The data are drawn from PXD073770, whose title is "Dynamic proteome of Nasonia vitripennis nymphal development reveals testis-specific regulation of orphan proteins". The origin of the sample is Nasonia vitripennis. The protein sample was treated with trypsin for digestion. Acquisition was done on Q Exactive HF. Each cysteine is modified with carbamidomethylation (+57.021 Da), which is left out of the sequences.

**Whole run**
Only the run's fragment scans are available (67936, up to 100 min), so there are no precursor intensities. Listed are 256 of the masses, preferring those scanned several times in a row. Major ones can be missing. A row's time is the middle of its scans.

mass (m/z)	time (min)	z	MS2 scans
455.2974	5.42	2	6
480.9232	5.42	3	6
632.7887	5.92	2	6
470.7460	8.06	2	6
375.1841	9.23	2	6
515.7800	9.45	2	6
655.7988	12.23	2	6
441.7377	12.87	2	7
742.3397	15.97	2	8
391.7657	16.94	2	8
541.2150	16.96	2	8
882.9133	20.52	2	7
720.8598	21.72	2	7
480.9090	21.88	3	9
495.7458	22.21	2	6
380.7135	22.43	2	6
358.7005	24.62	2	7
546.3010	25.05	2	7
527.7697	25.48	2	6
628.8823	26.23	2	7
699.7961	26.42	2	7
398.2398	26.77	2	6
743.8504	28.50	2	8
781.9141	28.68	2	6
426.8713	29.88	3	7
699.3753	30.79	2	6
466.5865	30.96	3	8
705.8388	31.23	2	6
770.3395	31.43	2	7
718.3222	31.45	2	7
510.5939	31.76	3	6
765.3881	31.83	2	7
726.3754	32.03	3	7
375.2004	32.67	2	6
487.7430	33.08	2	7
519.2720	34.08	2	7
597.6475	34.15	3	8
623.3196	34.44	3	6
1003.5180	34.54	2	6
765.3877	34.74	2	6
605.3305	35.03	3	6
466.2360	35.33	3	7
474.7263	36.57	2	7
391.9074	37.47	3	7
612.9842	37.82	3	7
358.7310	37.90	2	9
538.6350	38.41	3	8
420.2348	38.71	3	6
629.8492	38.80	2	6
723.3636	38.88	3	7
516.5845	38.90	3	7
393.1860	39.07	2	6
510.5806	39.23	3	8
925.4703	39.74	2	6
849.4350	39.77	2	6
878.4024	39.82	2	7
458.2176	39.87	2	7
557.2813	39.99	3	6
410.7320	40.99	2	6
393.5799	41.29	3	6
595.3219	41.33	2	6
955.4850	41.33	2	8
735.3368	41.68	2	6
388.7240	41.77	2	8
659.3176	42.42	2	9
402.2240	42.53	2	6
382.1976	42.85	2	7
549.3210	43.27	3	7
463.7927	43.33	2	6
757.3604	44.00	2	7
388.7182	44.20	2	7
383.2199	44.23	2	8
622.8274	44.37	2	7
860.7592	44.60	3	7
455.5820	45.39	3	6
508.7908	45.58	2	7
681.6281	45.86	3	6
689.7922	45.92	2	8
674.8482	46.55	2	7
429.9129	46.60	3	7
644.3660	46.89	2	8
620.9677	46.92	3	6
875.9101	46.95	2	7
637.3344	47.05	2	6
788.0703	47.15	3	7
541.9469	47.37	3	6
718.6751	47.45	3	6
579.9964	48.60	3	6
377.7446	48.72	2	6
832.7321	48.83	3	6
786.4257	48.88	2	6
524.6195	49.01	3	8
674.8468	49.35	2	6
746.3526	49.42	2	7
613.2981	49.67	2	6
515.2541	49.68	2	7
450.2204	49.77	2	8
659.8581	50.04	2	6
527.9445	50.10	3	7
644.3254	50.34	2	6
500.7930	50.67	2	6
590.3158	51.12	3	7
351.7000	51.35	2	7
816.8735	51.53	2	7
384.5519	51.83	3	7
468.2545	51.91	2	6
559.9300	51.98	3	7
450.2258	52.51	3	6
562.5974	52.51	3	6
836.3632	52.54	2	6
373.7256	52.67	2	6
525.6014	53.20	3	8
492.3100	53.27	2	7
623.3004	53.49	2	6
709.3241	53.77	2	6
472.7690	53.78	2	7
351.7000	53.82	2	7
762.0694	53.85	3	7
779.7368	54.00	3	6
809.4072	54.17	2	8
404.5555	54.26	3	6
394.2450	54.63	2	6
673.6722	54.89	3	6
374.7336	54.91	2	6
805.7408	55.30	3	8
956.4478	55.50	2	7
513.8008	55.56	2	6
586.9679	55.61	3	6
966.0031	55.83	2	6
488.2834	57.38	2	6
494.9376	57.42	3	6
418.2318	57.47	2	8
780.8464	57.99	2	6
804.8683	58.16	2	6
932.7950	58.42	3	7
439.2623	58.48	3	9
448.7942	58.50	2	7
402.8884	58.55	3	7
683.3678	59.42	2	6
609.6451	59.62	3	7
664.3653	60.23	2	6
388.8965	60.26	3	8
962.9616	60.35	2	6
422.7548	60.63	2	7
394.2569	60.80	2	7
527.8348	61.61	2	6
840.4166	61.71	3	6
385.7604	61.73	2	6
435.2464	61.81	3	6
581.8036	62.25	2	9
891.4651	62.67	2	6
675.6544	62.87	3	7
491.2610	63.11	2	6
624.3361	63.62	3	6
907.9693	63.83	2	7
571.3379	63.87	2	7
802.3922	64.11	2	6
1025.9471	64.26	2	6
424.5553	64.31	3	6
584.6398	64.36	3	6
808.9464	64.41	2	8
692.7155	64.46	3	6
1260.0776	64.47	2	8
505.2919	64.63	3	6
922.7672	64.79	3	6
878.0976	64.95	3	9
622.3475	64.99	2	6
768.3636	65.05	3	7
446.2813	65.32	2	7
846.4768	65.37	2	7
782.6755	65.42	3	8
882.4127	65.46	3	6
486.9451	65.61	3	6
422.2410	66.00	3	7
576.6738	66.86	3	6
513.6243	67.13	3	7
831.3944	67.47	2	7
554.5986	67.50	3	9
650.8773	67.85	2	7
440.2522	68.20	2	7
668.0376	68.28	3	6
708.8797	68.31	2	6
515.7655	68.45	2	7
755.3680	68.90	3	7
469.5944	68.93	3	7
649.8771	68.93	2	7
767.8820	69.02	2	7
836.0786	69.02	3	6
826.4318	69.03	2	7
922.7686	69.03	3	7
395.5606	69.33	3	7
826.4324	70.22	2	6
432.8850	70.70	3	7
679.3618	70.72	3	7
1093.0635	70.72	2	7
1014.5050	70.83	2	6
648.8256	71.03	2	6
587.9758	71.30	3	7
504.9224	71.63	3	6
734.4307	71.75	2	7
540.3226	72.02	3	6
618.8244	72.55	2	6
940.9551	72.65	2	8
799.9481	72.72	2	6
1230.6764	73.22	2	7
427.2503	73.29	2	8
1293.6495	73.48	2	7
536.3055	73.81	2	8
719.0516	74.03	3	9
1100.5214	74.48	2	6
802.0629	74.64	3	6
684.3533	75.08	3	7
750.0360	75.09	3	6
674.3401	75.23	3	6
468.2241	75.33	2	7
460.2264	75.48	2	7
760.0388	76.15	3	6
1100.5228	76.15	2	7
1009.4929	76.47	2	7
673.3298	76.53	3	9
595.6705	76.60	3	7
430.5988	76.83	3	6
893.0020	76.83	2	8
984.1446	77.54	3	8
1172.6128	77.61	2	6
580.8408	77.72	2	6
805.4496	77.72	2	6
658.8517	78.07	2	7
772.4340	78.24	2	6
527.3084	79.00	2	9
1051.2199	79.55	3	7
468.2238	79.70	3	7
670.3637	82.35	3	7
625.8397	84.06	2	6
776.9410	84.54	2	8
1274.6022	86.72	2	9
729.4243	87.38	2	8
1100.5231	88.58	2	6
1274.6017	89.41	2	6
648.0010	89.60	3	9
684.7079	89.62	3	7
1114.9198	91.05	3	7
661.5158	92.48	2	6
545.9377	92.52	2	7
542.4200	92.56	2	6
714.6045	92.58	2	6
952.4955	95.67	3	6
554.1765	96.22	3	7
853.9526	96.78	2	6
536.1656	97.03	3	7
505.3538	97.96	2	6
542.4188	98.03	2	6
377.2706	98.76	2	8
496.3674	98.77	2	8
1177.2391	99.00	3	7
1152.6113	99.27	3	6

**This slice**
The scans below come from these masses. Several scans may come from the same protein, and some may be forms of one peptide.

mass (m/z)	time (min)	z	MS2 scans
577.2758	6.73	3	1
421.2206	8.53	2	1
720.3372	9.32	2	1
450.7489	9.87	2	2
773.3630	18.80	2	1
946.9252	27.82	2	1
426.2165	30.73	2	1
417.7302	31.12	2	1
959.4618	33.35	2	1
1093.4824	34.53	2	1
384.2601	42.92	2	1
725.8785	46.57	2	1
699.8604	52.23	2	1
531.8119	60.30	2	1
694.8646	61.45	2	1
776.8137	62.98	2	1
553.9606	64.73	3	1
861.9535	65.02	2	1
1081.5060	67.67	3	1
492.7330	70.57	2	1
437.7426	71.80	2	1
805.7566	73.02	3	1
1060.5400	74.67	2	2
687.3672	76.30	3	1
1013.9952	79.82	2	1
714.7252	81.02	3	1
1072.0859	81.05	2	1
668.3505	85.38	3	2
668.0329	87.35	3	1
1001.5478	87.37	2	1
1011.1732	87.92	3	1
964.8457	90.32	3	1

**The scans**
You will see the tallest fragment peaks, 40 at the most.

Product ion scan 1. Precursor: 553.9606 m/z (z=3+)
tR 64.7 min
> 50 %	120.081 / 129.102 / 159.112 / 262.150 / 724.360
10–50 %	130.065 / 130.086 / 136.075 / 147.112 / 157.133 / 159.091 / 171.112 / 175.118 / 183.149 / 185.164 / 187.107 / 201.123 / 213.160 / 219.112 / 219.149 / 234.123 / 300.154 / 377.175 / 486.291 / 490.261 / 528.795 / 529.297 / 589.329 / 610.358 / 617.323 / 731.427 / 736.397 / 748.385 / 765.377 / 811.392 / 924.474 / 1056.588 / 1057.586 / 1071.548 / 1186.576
Best match: IVPRDDDIFVLDSR
Probability: 99%
Also possible: none
Source protein: ARID domain-containing protein (A0A7M7TA00)
Peak identities:
| m/z | ion |
|---|---|
| 120.081 | immonium F |
| 175.118 | y1+ |
| 185.164 | a2+ |
| 213.160 | b2+ |
| 262.150 | y2+ |
| 377.175 | y3+ |
| 490.261 | y4+ |
| 589.329 | y5+ |
| 724.360 | y12++ |
| 736.397 | y6+ |
| 765.377 | y13-NH3++ |
| 811.392 | b7+ |
| 924.474 | b8+ |
| 1071.548 | b9+ |

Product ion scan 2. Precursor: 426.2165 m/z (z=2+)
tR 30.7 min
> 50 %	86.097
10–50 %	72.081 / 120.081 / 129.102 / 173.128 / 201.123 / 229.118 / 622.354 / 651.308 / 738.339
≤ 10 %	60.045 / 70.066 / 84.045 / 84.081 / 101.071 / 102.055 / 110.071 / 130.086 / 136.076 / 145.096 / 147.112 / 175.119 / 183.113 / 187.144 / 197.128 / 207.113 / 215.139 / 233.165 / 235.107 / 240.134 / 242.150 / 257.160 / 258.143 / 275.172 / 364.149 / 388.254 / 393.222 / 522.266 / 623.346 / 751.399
Best match: LSEEAFR
Probability: 99%
Also possible: none
Source protein: Uncharacterized protein (A0A7M7QQB5)
Peak identities:
| m/z | ion |
|---|---|
| 60.045 | immonium S |
| 84.045 | immonium E-H2O |
| 86.097 | immonium L/I |
| 102.055 | immonium E |
| 120.081 | immonium F |
| 173.128 | a2+ |
| 175.119 | y1+ |
| 183.113 | b2-H2O+ |
| 201.123 | b2+ |
| 393.222 | y3+ |
| 522.266 | y4+ |
| 651.308 | y5+ |
| 738.339 | y6+ |

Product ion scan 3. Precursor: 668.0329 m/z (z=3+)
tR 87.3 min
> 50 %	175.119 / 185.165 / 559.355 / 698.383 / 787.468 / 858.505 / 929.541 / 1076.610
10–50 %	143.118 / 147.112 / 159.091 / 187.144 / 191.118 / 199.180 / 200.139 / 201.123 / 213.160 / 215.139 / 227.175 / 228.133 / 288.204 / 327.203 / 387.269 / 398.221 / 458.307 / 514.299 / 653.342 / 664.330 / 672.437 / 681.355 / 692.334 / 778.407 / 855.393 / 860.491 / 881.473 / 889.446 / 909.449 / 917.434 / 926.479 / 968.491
Best match: VLNLSGNPMFAADLTAVLR
Probability: 99%
Also possible: none
Source protein: Uncharacterized protein (A0A7M7QQB5)
Peak identities:
| m/z | ion |
|---|---|
| 175.119 | y1+ |
| 185.165 | a2+ |
| 187.144 | int. LT-CO |
| 200.139 | int. LN-CO |
| 201.123 | int. LS |
| 213.160 | b2+ |
| 215.139 | int. LT |
| 228.133 | int. LN |
| 288.204 | y2+ |
| 327.203 | b3+ |
| 387.269 | y3+ |
| 458.307 | y4+ |
| 559.355 | y5+ |
| 672.437 | y6+ |
| 681.355 | b7-NH3+ |
| 698.383 | b7+ |
| 778.407 | b8-NH3+ |
| 787.468 | y7+ |
| 858.505 | y8+ |
| 909.449 | b9-NH3+ |
| 926.479 | b9+ |
| 929.541 | y9+ |
| 1076.610 | y10+ |

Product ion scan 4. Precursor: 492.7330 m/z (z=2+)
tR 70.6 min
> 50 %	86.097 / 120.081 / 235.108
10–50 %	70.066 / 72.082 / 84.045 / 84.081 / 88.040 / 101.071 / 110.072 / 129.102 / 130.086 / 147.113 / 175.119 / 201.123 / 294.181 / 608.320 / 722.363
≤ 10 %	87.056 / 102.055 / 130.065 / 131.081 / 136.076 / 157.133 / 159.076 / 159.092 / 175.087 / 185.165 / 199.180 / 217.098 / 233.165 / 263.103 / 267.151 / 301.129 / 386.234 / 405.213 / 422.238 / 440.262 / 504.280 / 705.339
Best match: DFNWQFK
Probability: 99%
Also possible: none
Source protein: DnaJ homolog l(2)tid, mitochondrial (A0A7M7IP20)
Peak identities:
| m/z | ion |
|---|---|
| 84.045 | immonium Q-NH3 |
| 84.081 | immonium K-NH3 |
| 87.056 | immonium N |
| 88.040 | a1+ |
| 101.071 | immonium Q |
| 120.081 | immonium F |
| 129.102 | y1-H2O+ |
| 130.086 | y1-NH3+ |
| 147.113 | y1+ |
| 159.092 | immonium W |
| 235.108 | a2+ |
| 263.103 | b2+ |
| 294.181 | y2+ |
| 301.129 | int. NW |
| 405.213 | y3-NH3+ |
| 422.238 | y3+ |
| 608.320 | y4+ |
| 705.339 | y5-NH3+ |
| 722.363 | y5+ |

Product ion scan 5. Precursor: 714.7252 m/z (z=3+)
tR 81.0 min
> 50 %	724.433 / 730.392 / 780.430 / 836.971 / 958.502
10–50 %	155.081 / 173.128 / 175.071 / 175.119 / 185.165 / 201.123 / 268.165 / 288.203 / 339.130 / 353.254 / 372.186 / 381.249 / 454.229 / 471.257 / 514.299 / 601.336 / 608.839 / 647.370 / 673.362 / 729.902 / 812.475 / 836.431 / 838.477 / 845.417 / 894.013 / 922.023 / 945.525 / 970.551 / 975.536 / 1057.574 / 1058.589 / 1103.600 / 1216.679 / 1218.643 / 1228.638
Best match: DSPGLITLELQHNPLPEIR
Probability: 99%
Also possible: none
Source protein: Uncharacterized protein (A0A7M7QQB5)
Peak identities:
| m/z | ion |
|---|---|
| 155.081 | int. PG |
| 175.071 | a2+ |
| 175.119 | y1+ |
| 268.165 | int. PGL |
| 288.203 | y2+ |
| 339.130 | b4-H2O+ |
| 381.249 | int. PGLI |
| 514.299 | y4+ |
| 608.839 | y10++ |
| 647.370 | y17+++ |
| 673.362 | y11++ |
| 724.433 | y6+ |
| 729.902 | y12++ |
| 780.430 | y13++ |
| 836.971 | y14++ |
| 838.477 | y7+ |
| 922.023 | y16++ |
| 958.502 | y8-NH3+ |
| 970.551 | y17++ |
| 975.536 | y8+ |
| 1103.600 | y9+ |
| 1216.679 | y10+ |

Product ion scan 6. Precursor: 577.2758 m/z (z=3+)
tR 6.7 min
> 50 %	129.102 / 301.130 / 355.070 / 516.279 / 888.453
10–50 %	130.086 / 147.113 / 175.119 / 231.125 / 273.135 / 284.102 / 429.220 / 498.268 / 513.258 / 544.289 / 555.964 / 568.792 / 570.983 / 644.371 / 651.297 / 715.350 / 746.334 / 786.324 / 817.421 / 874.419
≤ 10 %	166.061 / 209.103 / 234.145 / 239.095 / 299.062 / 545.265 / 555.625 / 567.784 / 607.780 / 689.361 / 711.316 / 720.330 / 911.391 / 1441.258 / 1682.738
Best match: KYHPDTNKDDPNASK
Probability: 99%
Also possible: none
Source protein: DnaJ homolog l(2)tid, mitochondrial (A0A7M7IP20)
Peak identities:
| m/z | ion |
|---|---|
| 129.102 | y1-H2O+ |
| 130.086 | y1-NH3+ |
| 147.113 | y1+ |
| 234.145 | y2+ |
| 429.220 | b3+ |
| 498.268 | y5-H2O+ |
| 516.279 | y5+ |
| 545.265 | y10++ |
| 607.780 | b10++ |
| 651.297 | y12++ |
| 711.316 | y13-NH3++ |
| 746.334 | y7+ |
| 874.419 | y8+ |

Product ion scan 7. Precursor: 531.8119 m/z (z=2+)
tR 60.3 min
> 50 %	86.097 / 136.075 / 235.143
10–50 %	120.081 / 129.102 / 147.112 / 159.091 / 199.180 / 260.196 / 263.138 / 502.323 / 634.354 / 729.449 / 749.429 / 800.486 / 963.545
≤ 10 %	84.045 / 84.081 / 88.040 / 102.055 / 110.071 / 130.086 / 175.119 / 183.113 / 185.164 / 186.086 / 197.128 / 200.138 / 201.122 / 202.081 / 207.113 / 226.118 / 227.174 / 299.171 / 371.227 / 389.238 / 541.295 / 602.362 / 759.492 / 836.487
Best match: VYANIIELK
Probability: 99%
Also possible: none
Source protein: Uncharacterized protein (A0A7M7QQB5)
Peak identities:
| m/z | ion |
|---|---|
| 84.045 | immonium E-H2O |
| 84.081 | immonium K-NH3 |
| 86.097 | immonium L/I |
| 102.055 | immonium E |
| 129.102 | y1-H2O+ |
| 130.086 | y1-NH3+ |
| 136.075 | immonium Y |
| 147.112 | y1+ |
| 186.086 | int. AN |
| 199.180 | int. II-CO |
| 227.174 | int. II |
| 235.143 | a2+ |
| 260.196 | y2+ |
| 263.138 | b2+ |
| 299.171 | int. ANI |
| 371.227 | y3-H2O+ |
| 389.238 | y3+ |
| 502.323 | y4+ |
| 729.449 | y6+ |
| 800.486 | y7+ |
| 963.545 | y8+ |

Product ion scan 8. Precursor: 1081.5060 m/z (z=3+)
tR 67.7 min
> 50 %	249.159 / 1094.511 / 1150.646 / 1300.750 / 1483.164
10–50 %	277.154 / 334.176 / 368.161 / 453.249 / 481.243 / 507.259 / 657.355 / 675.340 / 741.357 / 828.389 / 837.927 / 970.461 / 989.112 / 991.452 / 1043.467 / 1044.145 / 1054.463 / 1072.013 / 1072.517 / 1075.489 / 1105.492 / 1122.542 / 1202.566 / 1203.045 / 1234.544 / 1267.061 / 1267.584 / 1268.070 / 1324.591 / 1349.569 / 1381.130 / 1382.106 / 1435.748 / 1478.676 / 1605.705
Best match: IYGFLDETDPEKIDKQDENYSYATMQK at M+1
Probability: 99%
Also possible: none
Source protein: Reticulocalbin-3 (A0A7M7LMU0)
Peak identities:
| m/z | ion |
|---|---|
| 249.159 | a2+ |
| 277.154 | b2+ |
| 334.176 | b3+ |
| 368.161 | int. YGF |
| 453.249 | a4+ |
| 481.243 | b4+ |
| 507.259 | y4+ |
| 741.357 | y6+ |
| 828.389 | y7+ |
| 989.112 | y25+++ |
| 991.452 | y8+ |
| 1043.467 | y26+++ |
| 1054.463 | b9+ |
| 1075.489 | precursor-NH3+++ |
| 1094.511 | y18++ |
| 1105.492 | y9+ |
| 1202.566 | y20++ |
| 1234.544 | y10+ |
| 1267.061 | y21++ |
| 1324.591 | y22++ |
| 1349.569 | y11+ |
| 1381.130 | y23++ |
| 1483.164 | y25++ |
| 1605.705 | y13+ |

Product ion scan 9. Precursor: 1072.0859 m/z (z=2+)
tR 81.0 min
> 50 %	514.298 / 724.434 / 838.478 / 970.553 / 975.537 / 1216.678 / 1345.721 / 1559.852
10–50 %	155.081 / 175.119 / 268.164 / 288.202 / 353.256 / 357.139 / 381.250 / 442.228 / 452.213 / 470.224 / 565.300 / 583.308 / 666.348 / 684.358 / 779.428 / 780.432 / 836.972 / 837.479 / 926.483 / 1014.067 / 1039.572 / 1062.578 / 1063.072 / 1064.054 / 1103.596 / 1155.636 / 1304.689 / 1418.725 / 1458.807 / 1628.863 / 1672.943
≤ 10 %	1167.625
Best match: DSPGLITLELQHNPLPEIR at M+1
Probability: 99%
Also possible: none
Source protein: Uncharacterized protein (A0A7M7QQB5)
Peak identities:
| m/z | ion |
|---|---|
| 155.081 | int. PG |
| 175.119 | y1+ |
| 268.164 | int. PGL |
| 288.202 | y2+ |
| 357.139 | b4+ |
| 381.250 | int. PGLI |
| 442.228 | a5+ |
| 452.213 | b5-H2O+ |
| 470.224 | b5+ |
| 514.298 | y4+ |
| 565.300 | b6-H2O+ |
| 583.308 | b6+ |
| 666.348 | b7-H2O+ |
| 684.358 | b7+ |
| 724.434 | y6+ |
| 779.428 | b8-H2O+ |
| 780.432 | y13++ |
| 836.972 | y14++ |
| 837.479 | y14++ isotope |
| 838.478 | y7+ |
| 926.483 | b9+ |
| 970.553 | y17++ |
| 975.537 | y8+ |
| 1014.067 | y18++ |
| 1039.572 | b10+ |
| 1062.578 | precursor-H2O++ |
| 1063.072 | precursor-NH3++ |
| 1103.596 | y9+ |
| 1167.625 | b11+ |
| 1216.678 | y10+ |
| 1304.689 | b12+ |
| 1345.721 | y11+ |
| 1418.725 | b13+ |
| 1458.807 | y12+ |
| 1559.852 | y13+ |
| 1628.863 | b15+ |
| 1672.943 | y14+ |

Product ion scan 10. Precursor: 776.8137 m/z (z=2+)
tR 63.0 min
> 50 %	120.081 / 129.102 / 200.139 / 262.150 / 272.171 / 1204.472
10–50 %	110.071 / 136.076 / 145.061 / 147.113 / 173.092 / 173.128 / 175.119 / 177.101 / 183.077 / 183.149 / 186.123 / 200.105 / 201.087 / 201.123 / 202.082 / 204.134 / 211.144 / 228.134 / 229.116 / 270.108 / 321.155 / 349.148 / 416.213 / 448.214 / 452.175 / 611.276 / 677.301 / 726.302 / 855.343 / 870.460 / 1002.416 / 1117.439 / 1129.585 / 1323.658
Best match: SGGFSDFEDYADSR
Probability: 99%
Also possible: none
Source protein: DnaJ homolog l(2)tid, mitochondrial (A0A7M7IP20)
Peak identities:
| m/z | ion |
|---|---|
| 120.081 | immonium F |
| 136.076 | immonium Y |
| 145.061 | b2+ |
| 175.119 | y1+ |
| 202.082 | b3+ |
| 262.150 | y2+ |
| 321.155 | a4+ |
| 349.148 | b4+ |
| 448.214 | y4+ |
| 611.276 | y5+ |
| 726.302 | y6+ |
| 855.343 | y7+ |
| 1002.416 | y8+ |
| 1117.439 | y9+ |
| 1204.472 | y10+ |

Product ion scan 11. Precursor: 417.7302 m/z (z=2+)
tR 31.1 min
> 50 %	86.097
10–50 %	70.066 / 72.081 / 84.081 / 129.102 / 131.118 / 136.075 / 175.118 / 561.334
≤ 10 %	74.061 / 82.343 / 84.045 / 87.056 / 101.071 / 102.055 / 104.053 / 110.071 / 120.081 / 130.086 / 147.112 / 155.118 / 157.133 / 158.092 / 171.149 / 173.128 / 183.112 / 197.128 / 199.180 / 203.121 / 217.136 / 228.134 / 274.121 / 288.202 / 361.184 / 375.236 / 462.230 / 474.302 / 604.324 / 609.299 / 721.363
Best match: LCSVLSR
Probability: 98%
Also possible: none
Source protein: ARID domain-containing protein (A0A7M7TA00)
Peak identities:
| m/z | ion |
|---|---|
| 72.081 | immonium V |
| 86.097 | immonium L/I |
| 158.092 | y1-NH3+ |
| 175.118 | y1+ |
| 274.121 | b2+ |
| 361.184 | y6++ |
| 375.236 | y3+ |
| 474.302 | y4+ |
| 561.334 | y5+ |
| 721.363 | y6+ |

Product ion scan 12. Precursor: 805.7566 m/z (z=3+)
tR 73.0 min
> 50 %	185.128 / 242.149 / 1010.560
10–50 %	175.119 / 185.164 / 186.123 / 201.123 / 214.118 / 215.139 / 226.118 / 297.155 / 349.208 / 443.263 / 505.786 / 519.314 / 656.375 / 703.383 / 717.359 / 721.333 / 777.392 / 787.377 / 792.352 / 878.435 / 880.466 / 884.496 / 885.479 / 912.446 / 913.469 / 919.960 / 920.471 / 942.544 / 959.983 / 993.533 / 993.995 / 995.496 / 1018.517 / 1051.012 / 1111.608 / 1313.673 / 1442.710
Best match: ALIQAYAELESDTPGSIHGITTK
Probability: 90%
Also possible: none
Source protein: DnaJ homolog l(2)tid, mitochondrial (A0A7M7IP20)
Peak identities:
| m/z | ion |
|---|---|
| 185.128 | b2+ |
| 201.123 | int. SI |
| 215.139 | int. IT |
| 242.149 | int. IQ |
| 349.208 | y3+ |
| 505.786 | y10++ |
| 519.314 | y5+ |
| 656.375 | y6+ |
| 878.435 | y17++ |
| 959.983 | y18++ |
| 993.533 | y10-NH3+ |
| 995.496 | y19++ |
| 1010.560 | y10+ |
| 1051.012 | y20-NH3++ |
| 1111.608 | y11+ |
| 1313.673 | y13+ |
| 1442.710 | y14+ |

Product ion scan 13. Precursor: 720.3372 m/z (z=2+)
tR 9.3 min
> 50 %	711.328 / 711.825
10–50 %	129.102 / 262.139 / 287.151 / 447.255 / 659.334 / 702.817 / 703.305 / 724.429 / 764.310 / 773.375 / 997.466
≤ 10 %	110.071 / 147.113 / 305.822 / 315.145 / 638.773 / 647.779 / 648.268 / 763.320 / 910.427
Best match: QWQSHNPDGKDK
Probability: 99%
Also possible: none
Source protein: Reticulocalbin-3 (A0A7M7LMU0)
Peak identities:
| m/z | ion |
|---|---|
| 110.071 | immonium H |
| 129.102 | y1-H2O+ |
| 147.113 | y1+ |
| 262.139 | y2+ |
| 287.151 | a2+ |
| 315.145 | b2+ |
| 447.255 | y4+ |
| 638.773 | b11-NH3++ |
| 659.334 | y6+ |
| 711.328 | precursor-H2O++ |
| 711.825 | precursor-NH3++ |
| 763.320 | b6-H2O+ |
| 764.310 | b6-NH3+ |
| 773.375 | y7+ |
| 910.427 | y8+ |
| 997.466 | y9+ |

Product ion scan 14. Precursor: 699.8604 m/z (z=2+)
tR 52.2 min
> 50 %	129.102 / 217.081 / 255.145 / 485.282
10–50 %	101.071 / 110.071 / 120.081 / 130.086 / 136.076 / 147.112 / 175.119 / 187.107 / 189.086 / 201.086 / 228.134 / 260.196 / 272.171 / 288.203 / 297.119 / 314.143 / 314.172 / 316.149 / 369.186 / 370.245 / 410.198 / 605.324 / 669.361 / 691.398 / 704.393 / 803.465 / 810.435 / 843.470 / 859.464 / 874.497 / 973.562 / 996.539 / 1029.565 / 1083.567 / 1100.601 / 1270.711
Best match: SEVSSVSFTSQLK
Probability: 99%
Also possible: none
Source protein: ARID domain-containing protein (A0A7M7TA00)
Peak identities:
| m/z | ion |
|---|---|
| 101.071 | immonium Q |
| 120.081 | immonium F |
| 129.102 | y1-H2O+ |
| 130.086 | y1-NH3+ |
| 147.112 | y1+ |
| 189.086 | a2+ |
| 217.081 | b2+ |
| 260.196 | y2+ |
| 316.149 | b3+ |
| 370.245 | y3-H2O+ |
| 810.435 | y7+ |
| 996.539 | y9+ |
| 1083.567 | y10+ |

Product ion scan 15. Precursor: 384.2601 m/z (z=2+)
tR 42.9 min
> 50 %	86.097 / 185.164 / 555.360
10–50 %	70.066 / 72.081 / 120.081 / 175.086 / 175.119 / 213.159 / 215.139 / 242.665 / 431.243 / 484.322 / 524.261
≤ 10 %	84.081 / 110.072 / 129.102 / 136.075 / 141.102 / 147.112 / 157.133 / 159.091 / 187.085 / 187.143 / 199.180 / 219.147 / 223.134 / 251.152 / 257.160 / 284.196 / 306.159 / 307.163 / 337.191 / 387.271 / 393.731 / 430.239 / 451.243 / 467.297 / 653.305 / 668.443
Best match: VLAPLVR
Probability: 85%
Also possible: none
Source protein: Uncharacterized protein (A0A7M7QQB5)
Peak identities:
| m/z | ion |
|---|---|
| 70.066 | immonium P |
| 72.081 | immonium V |
| 86.097 | immonium L/I |
| 175.119 | y1+ |
| 185.164 | a2+ |
| 213.159 | b2+ |
| 242.665 | y4++ |
| 257.160 | y2-NH3+ |
| 284.196 | b3+ |
| 387.271 | y3+ |
| 467.297 | y4-NH3+ |
| 484.322 | y4+ |
| 555.360 | y5+ |
| 668.443 | y6+ |

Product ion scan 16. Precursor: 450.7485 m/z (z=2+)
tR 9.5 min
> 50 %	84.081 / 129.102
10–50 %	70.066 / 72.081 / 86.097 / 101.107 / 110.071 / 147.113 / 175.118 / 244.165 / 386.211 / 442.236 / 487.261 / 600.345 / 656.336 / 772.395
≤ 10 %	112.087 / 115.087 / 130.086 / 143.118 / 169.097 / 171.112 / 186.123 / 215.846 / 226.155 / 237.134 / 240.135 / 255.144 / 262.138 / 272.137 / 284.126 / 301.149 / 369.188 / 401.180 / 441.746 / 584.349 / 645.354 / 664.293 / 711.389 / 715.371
Best match: KGDLTPNR
Probability: 99%
Also possible: none
Source protein: Uncharacterized protein (A0A7M7QQB5)
Peak identities:
| m/z | ion |
|---|---|
| 70.066 | immonium P |
| 84.081 | immonium K-NH3 |
| 86.097 | immonium L/I |
| 101.107 | a1+ |
| 112.087 | immonium R-NH3 |
| 169.097 | b2-NH3+ |
| 175.118 | y1+ |
| 186.123 | b2+ |
| 272.137 | y2-NH3+ |
| 284.126 | b3-NH3+ |
| 301.149 | b3+ |
| 369.188 | y3-NH3+ |
| 386.211 | y3+ |
| 441.746 | precursor-H2O++ |
| 442.236 | precursor-NH3++ |
| 487.261 | y4+ |
| 600.345 | y5+ |
| 715.371 | y6+ |
| 772.395 | y7+ |

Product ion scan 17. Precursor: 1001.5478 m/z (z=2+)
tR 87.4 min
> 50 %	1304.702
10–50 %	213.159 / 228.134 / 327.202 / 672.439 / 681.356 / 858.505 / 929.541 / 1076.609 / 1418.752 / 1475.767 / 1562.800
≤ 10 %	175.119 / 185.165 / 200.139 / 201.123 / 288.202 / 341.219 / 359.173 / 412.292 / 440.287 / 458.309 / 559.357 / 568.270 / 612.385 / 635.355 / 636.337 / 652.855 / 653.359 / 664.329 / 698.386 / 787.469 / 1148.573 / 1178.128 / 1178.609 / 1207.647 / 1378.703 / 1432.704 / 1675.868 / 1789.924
Same neutral mass as scan 3, at another charge and at about the same time. Recurring here: scan 3's y2+, y4+, y5+, y6+, y7+, y8+, y9+ and y10+.
Best match: VLNLSGNPMFAADLTAVLR
Probability: 99%
Also possible: none
Source protein: Uncharacterized protein (A0A7M7QQB5)
Peak identities:
| m/z | ion |
|---|---|
| 175.119 | y1+ |
| 185.165 | a2+ |
| 200.139 | int. LN-CO |
| 201.123 | int. LS |
| 213.159 | b2+ |
| 228.134 | int. LN |
| 288.202 | y2+ |
| 327.202 | b3+ |
| 341.219 | int. LNL |
| 412.292 | a4+ |
| 440.287 | b4+ |
| 458.309 | y4+ |
| 559.357 | y5+ |
| 652.855 | y12++ |
| 672.439 | y6+ |
| 681.356 | b7-NH3+ |
| 698.386 | b7+ |
| 787.469 | y7+ |
| 858.505 | y8+ |
| 929.541 | y9+ |
| 1076.609 | y10+ |
| 1207.647 | y11+ |
| 1304.702 | y12+ |
| 1418.752 | y13+ |
| 1475.767 | y14+ |
| 1562.800 | y15+ |
| 1675.868 | y16+ |
| 1789.924 | y17+ |

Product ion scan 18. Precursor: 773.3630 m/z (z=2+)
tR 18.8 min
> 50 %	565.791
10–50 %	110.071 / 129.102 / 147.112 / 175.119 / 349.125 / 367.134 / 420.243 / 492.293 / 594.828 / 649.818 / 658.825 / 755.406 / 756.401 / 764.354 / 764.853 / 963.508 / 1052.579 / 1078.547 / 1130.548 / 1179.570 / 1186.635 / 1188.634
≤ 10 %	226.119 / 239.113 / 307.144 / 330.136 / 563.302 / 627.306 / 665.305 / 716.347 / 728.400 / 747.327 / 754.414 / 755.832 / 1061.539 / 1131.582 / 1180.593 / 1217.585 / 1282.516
Best match: NDHTDGTANSISSVK
Probability: 99%
Also possible: none
Source protein: SH3 domain-containing protein (A0A7M7LKL8)
Peak identities:
| m/z | ion |
|---|---|
| 110.071 | immonium H |
| 129.102 | y1-H2O+ |
| 147.112 | y1+ |
| 239.113 | int. HT |
| 349.125 | b3-H2O+ |
| 367.134 | b3+ |
| 420.243 | y4+ |
| 649.818 | y13-H2O++ |
| 658.825 | y13++ |
| 716.347 | y14++ |
| 764.354 | precursor-H2O++ |
| 764.853 | precursor-NH3++ |
| 963.508 | y10+ |
| 1078.547 | y11+ |
| 1179.570 | y12+ |
| 1282.516 | b13-H2O+ |

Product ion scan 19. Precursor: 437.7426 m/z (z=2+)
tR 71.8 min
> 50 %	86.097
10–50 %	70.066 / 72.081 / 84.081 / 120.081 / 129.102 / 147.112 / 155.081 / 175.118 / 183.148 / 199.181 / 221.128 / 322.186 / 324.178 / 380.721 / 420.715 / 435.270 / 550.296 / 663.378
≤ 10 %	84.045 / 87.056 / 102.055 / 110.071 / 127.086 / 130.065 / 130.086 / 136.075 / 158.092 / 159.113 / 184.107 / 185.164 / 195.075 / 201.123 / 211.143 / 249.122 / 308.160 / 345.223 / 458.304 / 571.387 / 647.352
Best match: NPLDLFR
Probability: 99%
Also possible: none
Source protein: ARID domain-containing protein (A0A7M7TA00)
Peak identities:
| m/z | ion |
|---|---|
| 70.066 | immonium P |
| 86.097 | immonium L/I |
| 87.056 | a1+ |
| 120.081 | immonium F |
| 158.092 | y1-NH3+ |
| 175.118 | y1+ |
| 183.148 | int. PL-CO |
| 184.107 | a2+ |
| 195.075 | b2-NH3+ |
| 211.143 | int. PL |
| 308.160 | b3-NH3+ |
| 322.186 | y2+ |
| 380.721 | y6++ |
| 435.270 | y3+ |
| 550.296 | y4+ |
| 663.378 | y5+ |

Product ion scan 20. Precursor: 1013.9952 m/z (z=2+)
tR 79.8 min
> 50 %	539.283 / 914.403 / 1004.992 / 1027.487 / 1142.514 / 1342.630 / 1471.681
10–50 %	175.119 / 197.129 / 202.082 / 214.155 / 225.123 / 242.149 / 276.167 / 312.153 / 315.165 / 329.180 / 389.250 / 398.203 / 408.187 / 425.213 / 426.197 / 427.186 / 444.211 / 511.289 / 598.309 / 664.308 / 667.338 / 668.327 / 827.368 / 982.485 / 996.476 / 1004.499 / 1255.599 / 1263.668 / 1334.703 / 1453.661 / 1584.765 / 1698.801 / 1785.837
Best match: QLSNLESLDLSYCDITR
Probability: 99%
Also possible: none
Source protein: Uncharacterized protein (A0A7M7QQB5)
Peak identities:
| m/z | ion |
|---|---|
| 175.119 | y1+ |
| 202.082 | int. SN |
| 214.155 | a2+ |
| 225.123 | b2-NH3+ |
| 242.149 | b2+ |
| 276.167 | y2+ |
| 312.153 | b3-NH3+ |
| 315.165 | int. LSN |
| 329.180 | b3+ |
| 389.250 | y3+ |
| 425.213 | b4-H2O+ |
| 426.197 | b4-NH3+ |
| 444.211 | int. SNLE |
| 539.283 | b5-NH3+ |
| 664.308 | y5+ |
| 667.338 | b6-H2O+ |
| 668.327 | b6-NH3+ |
| 827.368 | y6+ |
| 914.403 | y7+ |
| 982.485 | b9-H2O+ |
| 1004.992 | precursor-H2O++ |
| 1027.487 | y8+ |
| 1142.514 | y9+ |
| 1255.599 | y10+ |
| 1342.630 | y11+ |
| 1453.661 | y12-H2O+ |
| 1471.681 | y12+ |
| 1584.765 | y13+ |
| 1698.801 | y14+ |
| 1785.837 | y15+ |

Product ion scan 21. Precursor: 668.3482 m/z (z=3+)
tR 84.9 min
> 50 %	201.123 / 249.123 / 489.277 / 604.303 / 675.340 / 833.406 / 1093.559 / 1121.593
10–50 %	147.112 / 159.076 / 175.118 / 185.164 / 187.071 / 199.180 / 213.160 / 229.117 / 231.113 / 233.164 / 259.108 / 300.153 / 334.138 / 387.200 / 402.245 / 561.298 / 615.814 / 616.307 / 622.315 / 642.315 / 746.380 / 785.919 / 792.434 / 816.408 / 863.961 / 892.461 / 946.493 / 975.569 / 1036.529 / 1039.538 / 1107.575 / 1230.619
Best match: EFGVNLLHFLSAADSGVAR
Probability: 99%
Also possible: none
Source protein: ARID domain-containing protein (A0A7M7TA00)
Peak identities:
| m/z | ion |
|---|---|
| 159.076 | int. SA |
| 175.118 | y1+ |
| 187.071 | int. AD |
| 201.123 | int. LS |
| 249.123 | a2+ |
| 259.108 | b2-H2O+ |
| 334.138 | b3+ |
| 402.245 | y4+ |
| 489.277 | y5+ |
| 604.303 | y6+ |
| 615.814 | y12++ |
| 675.340 | y7+ |
| 746.380 | y8+ |
| 785.919 | y15++ |
| 833.406 | y9+ |
| 863.961 | y17++ |
| 892.461 | b8-H2O+ |
| 946.493 | y10+ |
| 1039.538 | b9-H2O+ |
| 1093.559 | y11+ |
| 1230.619 | y12+ |

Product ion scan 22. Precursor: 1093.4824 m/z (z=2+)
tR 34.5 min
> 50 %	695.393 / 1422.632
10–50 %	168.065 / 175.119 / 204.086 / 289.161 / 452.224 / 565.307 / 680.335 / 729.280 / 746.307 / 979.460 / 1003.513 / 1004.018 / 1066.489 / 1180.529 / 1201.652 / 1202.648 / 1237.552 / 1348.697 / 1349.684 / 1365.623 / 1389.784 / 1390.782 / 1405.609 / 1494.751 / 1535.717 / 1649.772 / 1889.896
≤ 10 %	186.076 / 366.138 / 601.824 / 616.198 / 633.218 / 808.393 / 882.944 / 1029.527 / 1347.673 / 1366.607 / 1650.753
Best match: GYSNNNIGQGNSGNQDIYNR at M+1
Probability: 55%
Also possible: GYSNNN[Deamidated]IGQGNSGNQDIYNR (20%); GYSNN[Deamidated]NIGQGNSGNQDIYNR (15%); GYSN[Deamidated]NNIGQGNSGNQDIYNR (10%)
A deamidated peptide is hard to tell from a heavier isotope of the unmodified one.
Source protein: ARID domain-containing protein (A0A7M7TA00)
Peak identities (top candidate):
| m/z | ion |
|---|---|
| 175.119 | y1+ |
| 289.161 | y2+ |
| 452.224 | y3+ |
| 565.307 | y4+ |
| 680.335 | y5+ |
| 746.307 | b7-NH3+ |
| 808.393 | y6+ |
| 979.460 | y8+ |
| 1066.489 | y9+ |
| 1180.529 | y10+ |
| 1237.552 | y11+ |
| 1365.623 | y12+ |
| 1405.609 | y13-NH3+ |
| 1422.632 | y13+ |
| 1535.717 | y14+ |
| 1649.772 | y15+ |

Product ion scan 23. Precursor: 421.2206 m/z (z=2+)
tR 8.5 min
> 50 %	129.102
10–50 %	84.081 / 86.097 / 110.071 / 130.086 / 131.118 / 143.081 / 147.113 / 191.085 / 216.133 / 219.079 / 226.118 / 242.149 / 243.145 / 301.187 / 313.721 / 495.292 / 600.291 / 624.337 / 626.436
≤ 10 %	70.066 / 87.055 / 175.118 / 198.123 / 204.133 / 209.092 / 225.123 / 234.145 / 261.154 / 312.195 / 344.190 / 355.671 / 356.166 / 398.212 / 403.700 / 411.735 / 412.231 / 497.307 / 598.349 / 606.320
Best match: LQMAHNK
Probability: 65%
Also possible: none
Source protein: Uncharacterized protein (A0A7M7QQB5), if the peptide is right
Peak identities:
| m/z | ion |
|---|---|
| 84.081 | immonium K-NH3 |
| 86.097 | immonium L/I |
| 87.055 | immonium N |
| 110.071 | immonium H |
| 129.102 | y1-H2O+ |
| 130.086 | y1-NH3+ |
| 147.113 | y1+ |
| 225.123 | b2-NH3+ |
| 242.149 | b2+ |
| 261.154 | y2+ |
| 356.166 | b3-NH3+ |
| 398.212 | y3+ |
| 600.291 | y5+ |
Looks chimeric with: NKTPVPGK/2 at m/z 420.75, with y2+ 204.133, b2+ 243.145, y3+ 301.187, b3+ 344.190, y5+ 497.307, y6+ 598.349

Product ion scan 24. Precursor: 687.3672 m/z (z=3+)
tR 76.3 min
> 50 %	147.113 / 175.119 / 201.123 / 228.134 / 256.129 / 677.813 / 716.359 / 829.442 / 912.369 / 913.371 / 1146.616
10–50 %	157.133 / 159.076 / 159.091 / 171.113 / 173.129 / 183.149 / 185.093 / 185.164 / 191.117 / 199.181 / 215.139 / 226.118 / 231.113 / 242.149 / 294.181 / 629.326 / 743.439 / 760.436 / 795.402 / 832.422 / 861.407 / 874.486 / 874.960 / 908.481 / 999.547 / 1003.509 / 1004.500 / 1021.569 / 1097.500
Best match: TPITSCPTISKNPLDLFR
Probability: 60%
Also possible: none
Source protein: ARID domain-containing protein (A0A7M7TA00), if the peptide is right
Peak identities:
| m/z | ion |
|---|---|
| 171.113 | a2+ |
| 175.119 | y1+ |
| 294.181 | b3-H2O+ |
| 760.436 | y6+ |
| 874.486 | y7+ |
| 874.960 | y15++ |

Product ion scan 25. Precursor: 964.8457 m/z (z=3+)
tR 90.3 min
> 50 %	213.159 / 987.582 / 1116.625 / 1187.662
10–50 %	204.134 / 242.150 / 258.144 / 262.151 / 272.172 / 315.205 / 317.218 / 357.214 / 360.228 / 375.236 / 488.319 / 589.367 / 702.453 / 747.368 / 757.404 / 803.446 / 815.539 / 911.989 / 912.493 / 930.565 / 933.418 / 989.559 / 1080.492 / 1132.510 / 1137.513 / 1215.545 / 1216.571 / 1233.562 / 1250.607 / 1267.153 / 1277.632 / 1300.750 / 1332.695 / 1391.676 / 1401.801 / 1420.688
Best match: VLFPYDAAKEDELTLAEGDIITLLSR
Probability: 99%
Also possible: none
Source protein: SH3 domain-containing protein (A0A7M7LKL8)
Peak identities:
| m/z | ion |
|---|---|
| 213.159 | b2+ |
| 258.144 | int. KE |
| 262.151 | y2+ |
| 360.228 | b3+ |
| 375.236 | y3+ |
| 488.319 | y4+ |
| 589.367 | y5+ |
| 702.453 | y6+ |
| 815.539 | y7+ |
| 930.565 | y8+ |
| 987.582 | y9+ |
| 1116.625 | y10+ |
| 1187.662 | y11+ |
| 1267.153 | y23++ |
| 1300.750 | y12+ |
| 1401.801 | y13+ |

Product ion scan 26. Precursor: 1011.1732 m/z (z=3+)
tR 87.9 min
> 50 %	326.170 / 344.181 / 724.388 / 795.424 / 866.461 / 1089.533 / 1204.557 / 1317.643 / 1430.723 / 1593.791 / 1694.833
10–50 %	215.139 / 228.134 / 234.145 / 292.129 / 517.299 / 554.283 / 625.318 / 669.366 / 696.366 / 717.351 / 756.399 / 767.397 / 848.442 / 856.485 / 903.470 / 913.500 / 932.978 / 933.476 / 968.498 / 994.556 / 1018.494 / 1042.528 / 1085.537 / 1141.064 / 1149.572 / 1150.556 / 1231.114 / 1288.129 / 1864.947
Best match: LTELNYQSFAGLTYLLDADFSHNAISK
Probability: 99%
Also possible: none
Source protein: Uncharacterized protein (A0A7M7QQB5)
Peak identities:
| m/z | ion |
|---|---|
| 215.139 | b2+ |
| 228.134 | int. LN |
| 234.145 | y2+ |
| 292.129 | int. YQ |
| 326.170 | b3-H2O+ |
| 344.181 | b3+ |
| 554.283 | b5-NH3+ |
| 669.366 | y6+ |
| 717.351 | b6-NH3+ |
| 756.399 | y7+ |
| 903.470 | y8+ |
| 932.978 | y17++ |
| 933.476 | y17++ isotope |
| 968.498 | y18++ |
| 1018.494 | y9+ |
| 1085.537 | y20++ |
| 1089.533 | y10+ |
| 1141.064 | y21-NH3++ |
| 1149.572 | y21++ |
| 1150.556 | b10-NH3+ |
| 1204.557 | y11+ |
| 1231.114 | y22++ |
| 1288.129 | y23++ |
| 1317.643 | y12+ |
| 1430.723 | y13+ |
| 1593.791 | y14+ |
| 1694.833 | y15+ |
| 1864.947 | y17+ |

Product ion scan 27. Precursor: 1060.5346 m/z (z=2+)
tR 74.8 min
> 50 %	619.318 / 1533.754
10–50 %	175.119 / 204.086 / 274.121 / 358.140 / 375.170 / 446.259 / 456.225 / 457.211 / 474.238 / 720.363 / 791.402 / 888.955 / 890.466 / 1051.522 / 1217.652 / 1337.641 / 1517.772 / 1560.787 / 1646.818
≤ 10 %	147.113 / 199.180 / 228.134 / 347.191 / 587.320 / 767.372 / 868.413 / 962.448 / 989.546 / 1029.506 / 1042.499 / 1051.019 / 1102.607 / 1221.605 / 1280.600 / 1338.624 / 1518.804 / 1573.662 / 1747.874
Best match: LCVTESNVDLVVATPPYSR
Probability: 99%
Also possible: none
Source protein: ARID domain-containing protein (A0A7M7TA00)
Peak identities:
| m/z | ion |
|---|---|
| 175.119 | y1+ |
| 274.121 | b2+ |
| 456.225 | b4-H2O+ |
| 474.238 | b4+ |
| 619.318 | y5+ |
| 720.363 | y6+ |
| 791.402 | y7+ |
| 890.466 | y8+ |
| 989.546 | y9+ |
| 1051.522 | precursor-H2O++ |
| 1102.607 | y10+ |
| 1217.652 | y11+ |
| 1517.772 | y14+ |
| 1646.818 | y15+ |
| 1747.874 | y16+ |
Looks chimeric with: QVM[Oxidation]VIPVGPSLDEYATQTR/2 at m/z 1060.55, with b2+ 228.134, b3+ 375.170, b5+ 587.320, y7+ 868.413, y11+ 1280.600, y14+ 1533.754

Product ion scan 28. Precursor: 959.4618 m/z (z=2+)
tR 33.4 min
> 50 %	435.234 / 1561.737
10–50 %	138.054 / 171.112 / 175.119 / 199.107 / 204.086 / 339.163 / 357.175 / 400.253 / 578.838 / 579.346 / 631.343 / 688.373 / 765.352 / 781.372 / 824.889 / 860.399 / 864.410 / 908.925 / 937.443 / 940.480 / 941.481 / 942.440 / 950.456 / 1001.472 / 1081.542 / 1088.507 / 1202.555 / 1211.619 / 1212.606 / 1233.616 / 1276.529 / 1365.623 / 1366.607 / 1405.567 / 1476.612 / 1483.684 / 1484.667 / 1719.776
Best match: TPASPVYNSHVSQDPYR
Probability: 99%
Also possible: none
Source protein: ARID domain-containing protein (A0A7M7TA00)
Peak identities:
| m/z | ion |
|---|---|
| 171.112 | a2+ |
| 175.119 | y1+ |
| 199.107 | b2+ |
| 339.163 | b4-H2O+ |
| 357.175 | b4+ |
| 435.234 | y3+ |
| 765.352 | y6+ |
| 781.372 | y13++ |
| 824.889 | y14++ |
| 860.399 | y15++ |
| 864.410 | y7+ |
| 908.925 | y16++ |
| 950.456 | precursor-H2O++ |
| 1001.472 | y8+ |
| 1088.507 | y9+ |
| 1202.555 | y10+ |
| 1365.623 | y11+ |
| 1483.684 | b14+ |
| 1561.737 | y13+ |

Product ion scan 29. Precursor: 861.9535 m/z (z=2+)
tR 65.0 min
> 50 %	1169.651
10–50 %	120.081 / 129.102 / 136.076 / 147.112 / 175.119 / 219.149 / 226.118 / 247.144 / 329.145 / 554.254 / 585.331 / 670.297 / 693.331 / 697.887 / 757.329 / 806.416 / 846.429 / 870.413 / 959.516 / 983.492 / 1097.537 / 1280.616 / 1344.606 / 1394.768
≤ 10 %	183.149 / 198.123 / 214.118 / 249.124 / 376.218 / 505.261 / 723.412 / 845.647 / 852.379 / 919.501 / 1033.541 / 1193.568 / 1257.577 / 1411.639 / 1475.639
Best match: GGVDPQPIINQVEAGTK
Probability: 99%
Also possible: none
Source protein: ARID domain-containing protein (A0A7M7TA00)
Peak identities:
| m/z | ion |
|---|---|
| 129.102 | y1-H2O+ |
| 147.112 | y1+ |
| 214.118 | b3+ |
| 329.145 | b4+ |
| 376.218 | y4+ |
| 505.261 | y5+ |
| 554.254 | b6+ |
| 585.331 | y11++ |
| 697.887 | y13++ |
| 846.429 | y8+ |
| 959.516 | y9+ |
| 1169.651 | y11+ |
| 1394.768 | y13+ |
Looks chimeric with: VFMSCNLISGM[Oxidation]YQR/2 at m/z 861.40, with y1+ 175.119, b2+ 247.144, y5+ 670.297, y6+ 757.329, b7+ 852.379, y7+ 870.413, y8+ 983.492, y9+ 1097.537, y10+ 1257.577, y11+ 1344.606, y12+ 1475.639

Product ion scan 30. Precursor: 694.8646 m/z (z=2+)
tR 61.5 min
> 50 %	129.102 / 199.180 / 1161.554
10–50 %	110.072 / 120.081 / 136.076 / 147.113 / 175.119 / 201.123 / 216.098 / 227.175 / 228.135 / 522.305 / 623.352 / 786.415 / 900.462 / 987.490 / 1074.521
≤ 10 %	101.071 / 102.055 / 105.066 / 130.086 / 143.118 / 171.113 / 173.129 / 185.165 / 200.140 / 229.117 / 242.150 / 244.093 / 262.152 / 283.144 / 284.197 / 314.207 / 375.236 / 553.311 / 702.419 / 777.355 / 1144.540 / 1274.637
Best match: ILSSSNYTFLSR at M+1
Probability: 99%
Also possible: none
Source protein: ARID domain-containing protein (A0A7M7TA00)
Peak identities:
| m/z | ion |
|---|---|
| 120.081 | immonium F |
| 136.076 | immonium Y |
| 173.129 | int. LS-CO |
| 175.119 | y1+ |
| 199.180 | a2+ |
| 201.123 | int. LS |
| 227.175 | b2+ |
| 262.152 | y2+ |
| 314.207 | b3+ |
| 375.236 | y3+ |
| 522.305 | y4+ |
| 623.352 | y5+ |
| 786.415 | y6+ |
| 900.462 | y7+ |
| 987.490 | y8+ |
| 1074.521 | y9+ |
| 1161.554 | y10+ |
| 1274.637 | y11+ |

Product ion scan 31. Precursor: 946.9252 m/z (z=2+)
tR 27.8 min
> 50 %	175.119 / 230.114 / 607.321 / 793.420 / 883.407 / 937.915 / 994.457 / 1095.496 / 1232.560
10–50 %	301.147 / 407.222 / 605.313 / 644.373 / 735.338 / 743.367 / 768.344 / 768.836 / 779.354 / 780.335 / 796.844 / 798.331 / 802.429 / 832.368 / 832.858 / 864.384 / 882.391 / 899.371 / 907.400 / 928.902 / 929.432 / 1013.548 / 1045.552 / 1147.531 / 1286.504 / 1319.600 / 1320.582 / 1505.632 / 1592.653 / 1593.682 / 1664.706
Best match: TQASGESHTSQGDGFLDR
Probability: 99%
Also possible: none
Source protein: DnaJ homolog l(2)tid, mitochondrial (A0A7M7IP20)
Peak identities:
| m/z | ion |
|---|---|
| 175.119 | y1+ |
| 230.114 | b2+ |
| 301.147 | b3+ |
| 607.321 | y5+ |
| 779.354 | y7+ |
| 780.335 | b8-H2O+ |
| 796.844 | y15++ |
| 798.331 | b8+ |
| 832.368 | y16++ |
| 899.371 | b9+ |
| 937.915 | precursor-H2O++ |
| 994.457 | y9+ |
| 1095.496 | y10+ |
| 1232.560 | y11+ |
| 1286.504 | b13+ |
| 1319.600 | y12+ |
| 1505.632 | y14+ |
| 1592.653 | y15+ |

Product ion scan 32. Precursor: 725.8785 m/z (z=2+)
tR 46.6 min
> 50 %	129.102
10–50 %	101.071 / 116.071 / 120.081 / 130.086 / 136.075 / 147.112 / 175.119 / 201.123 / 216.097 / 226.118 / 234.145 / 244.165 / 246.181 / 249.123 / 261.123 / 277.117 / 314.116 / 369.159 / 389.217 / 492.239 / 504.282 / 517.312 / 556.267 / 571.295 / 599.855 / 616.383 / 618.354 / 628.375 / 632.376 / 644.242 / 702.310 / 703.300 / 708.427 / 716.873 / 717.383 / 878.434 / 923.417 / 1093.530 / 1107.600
Best match: EFSENLVKPYKP
Probability: 90%
Also possible: none
Source protein: ATPase ASNA1 homolog (100123275, A0A7M7QNE2)
Peak identities:
| m/z | ion |
|---|---|
| 116.071 | y1+ |
| 120.081 | immonium F |
| 136.075 | immonium Y |
| 244.165 | y2+ |
| 249.123 | a2+ |
| 277.117 | b2+ |
| 389.217 | y3-H2O+ |
| 504.282 | y4+ |
| 517.312 | int. KPYK |
| 632.376 | y5+ |
| 702.310 | b6-H2O+ |
| 716.873 | precursor-H2O++ |

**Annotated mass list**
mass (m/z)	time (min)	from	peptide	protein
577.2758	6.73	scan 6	KYHPDTNKDDPNASK	DnaJ homolog l(2)tid, mitochondrial (A0A7M7IP20)
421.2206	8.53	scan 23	LQMAHNK (uncertain)	Uncharacterized protein (A0A7M7QQB5), if the peptide is right
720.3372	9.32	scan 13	QWQSHNPDGKDK	Reticulocalbin-3 (A0A7M7LMU0)
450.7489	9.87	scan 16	KGDLTPNR	Uncharacterized protein (A0A7M7QQB5)
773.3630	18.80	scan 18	NDHTDGTANSISSVK	SH3 domain-containing protein (A0A7M7LKL8)
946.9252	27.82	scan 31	TQASGESHTSQGDGFLDR	DnaJ homolog l(2)tid, mitochondrial (A0A7M7IP20)
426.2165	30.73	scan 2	LSEEAFR	Uncharacterized protein (A0A7M7QQB5)
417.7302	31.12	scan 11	LCSVLSR	ARID domain-containing protein (A0A7M7TA00)
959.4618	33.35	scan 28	TPASPVYNSHVSQDPYR	ARID domain-containing protein (A0A7M7TA00)
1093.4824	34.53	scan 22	GYSNNNIGQGNSGNQDIYNR at M+1 (uncertain)	ARID domain-containing protein (A0A7M7TA00)
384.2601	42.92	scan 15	VLAPLVR	Uncharacterized protein (A0A7M7QQB5)
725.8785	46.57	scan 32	EFSENLVKPYKP	ATPase ASNA1 homolog (A0A7M7QNE2)
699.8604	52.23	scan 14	SEVSSVSFTSQLK	ARID domain-containing protein (A0A7M7TA00)
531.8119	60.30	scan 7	VYANIIELK	Uncharacterized protein (A0A7M7QQB5)
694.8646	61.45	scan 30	ILSSSNYTFLSR at M+1	ARID domain-containing protein (A0A7M7TA00)
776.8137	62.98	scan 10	SGGFSDFEDYADSR	DnaJ homolog l(2)tid, mitochondrial (A0A7M7IP20)
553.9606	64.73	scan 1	IVPRDDDIFVLDSR	ARID domain-containing protein (A0A7M7TA00)
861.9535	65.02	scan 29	GGVDPQPIINQVEAGTK	ARID domain-containing protein (A0A7M7TA00)
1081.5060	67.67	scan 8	IYGFLDETDPEKIDKQDENYSYATMQK at M+1	Reticulocalbin-3 (A0A7M7LMU0)
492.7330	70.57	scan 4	DFNWQFK	DnaJ homolog l(2)tid, mitochondrial (A0A7M7IP20)
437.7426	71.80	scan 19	NPLDLFR	ARID domain-containing protein (A0A7M7TA00)
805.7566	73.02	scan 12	ALIQAYAELESDTPGSIHGITTK	DnaJ homolog l(2)tid, mitochondrial (A0A7M7IP20)
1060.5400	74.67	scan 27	LCVTESNVDLVVATPPYSR	ARID domain-containing protein (A0A7M7TA00)
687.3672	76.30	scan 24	TPITSCPTISKNPLDLFR (uncertain)	ARID domain-containing protein (A0A7M7TA00), if the peptide is right
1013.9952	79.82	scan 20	QLSNLESLDLSYCDITR	Uncharacterized protein (A0A7M7QQB5)
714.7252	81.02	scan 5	DSPGLITLELQHNPLPEIR	Uncharacterized protein (A0A7M7QQB5)
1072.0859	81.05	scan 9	DSPGLITLELQHNPLPEIR at M+1	Uncharacterized protein (A0A7M7QQB5)
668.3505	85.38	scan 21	EFGVNLLHFLSAADSGVAR	ARID domain-containing protein (A0A7M7TA00)
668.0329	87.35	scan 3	VLNLSGNPMFAADLTAVLR	Uncharacterized protein (A0A7M7QQB5)
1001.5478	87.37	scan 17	VLNLSGNPMFAADLTAVLR	Uncharacterized protein (A0A7M7QQB5)
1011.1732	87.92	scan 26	LTELNYQSFAGLTYLLDADFSHNAISK	Uncharacterized protein (A0A7M7QQB5)
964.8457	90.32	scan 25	VLFPYDAAKEDELTLAEGDIITLLSR	SH3 domain-containing protein (A0A7M7LKL8)

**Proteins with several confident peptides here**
- Scans 1, 11, 14, 19, 21, 22, 27, 28, 29 and 30: 10 peptides of ARID domain-containing protein (A0A7M7TA00). These scans cover residues 763-779, 825-831, 891-907, 1029-1048, 1413-1424, 1431-1444, 1475-1487, 1858-1876, 1880-1886 and 1898-1916 of its 2021 residues. Scan 24 may belong here too.
- Scans 2, 3, 5, 7, 9, 15, 16, 17, 20 and 26: 8 peptides of Uncharacterized protein (A0A7M7QQB5). These scans cover residues 112-138, 146-164, 263-269, 334-340, 347-365, 488-496, 514-530 and 672-679 of its 694 residues. Scan 23 may belong here too.
- Scans 4, 6, 10, 12 and 31: 5 peptides of DnaJ homolog l(2)tid, mitochondrial (A0A7M7IP20). These scans cover residues 116-130, 179-185, 205-218, 438-460 and 468-485 of its 492 residues.
- Scans 8 and 13: 2 peptides of Reticulocalbin-3 (A0A7M7LMU0). These scans cover residues 155-166 and 176-202 of its 363 residues.
- Scans 18 and 25: 2 peptides of SH3 domain-containing protein (A0A7M7LKL8). These scans cover residues 154-179 and 210-224 of its 530 residues.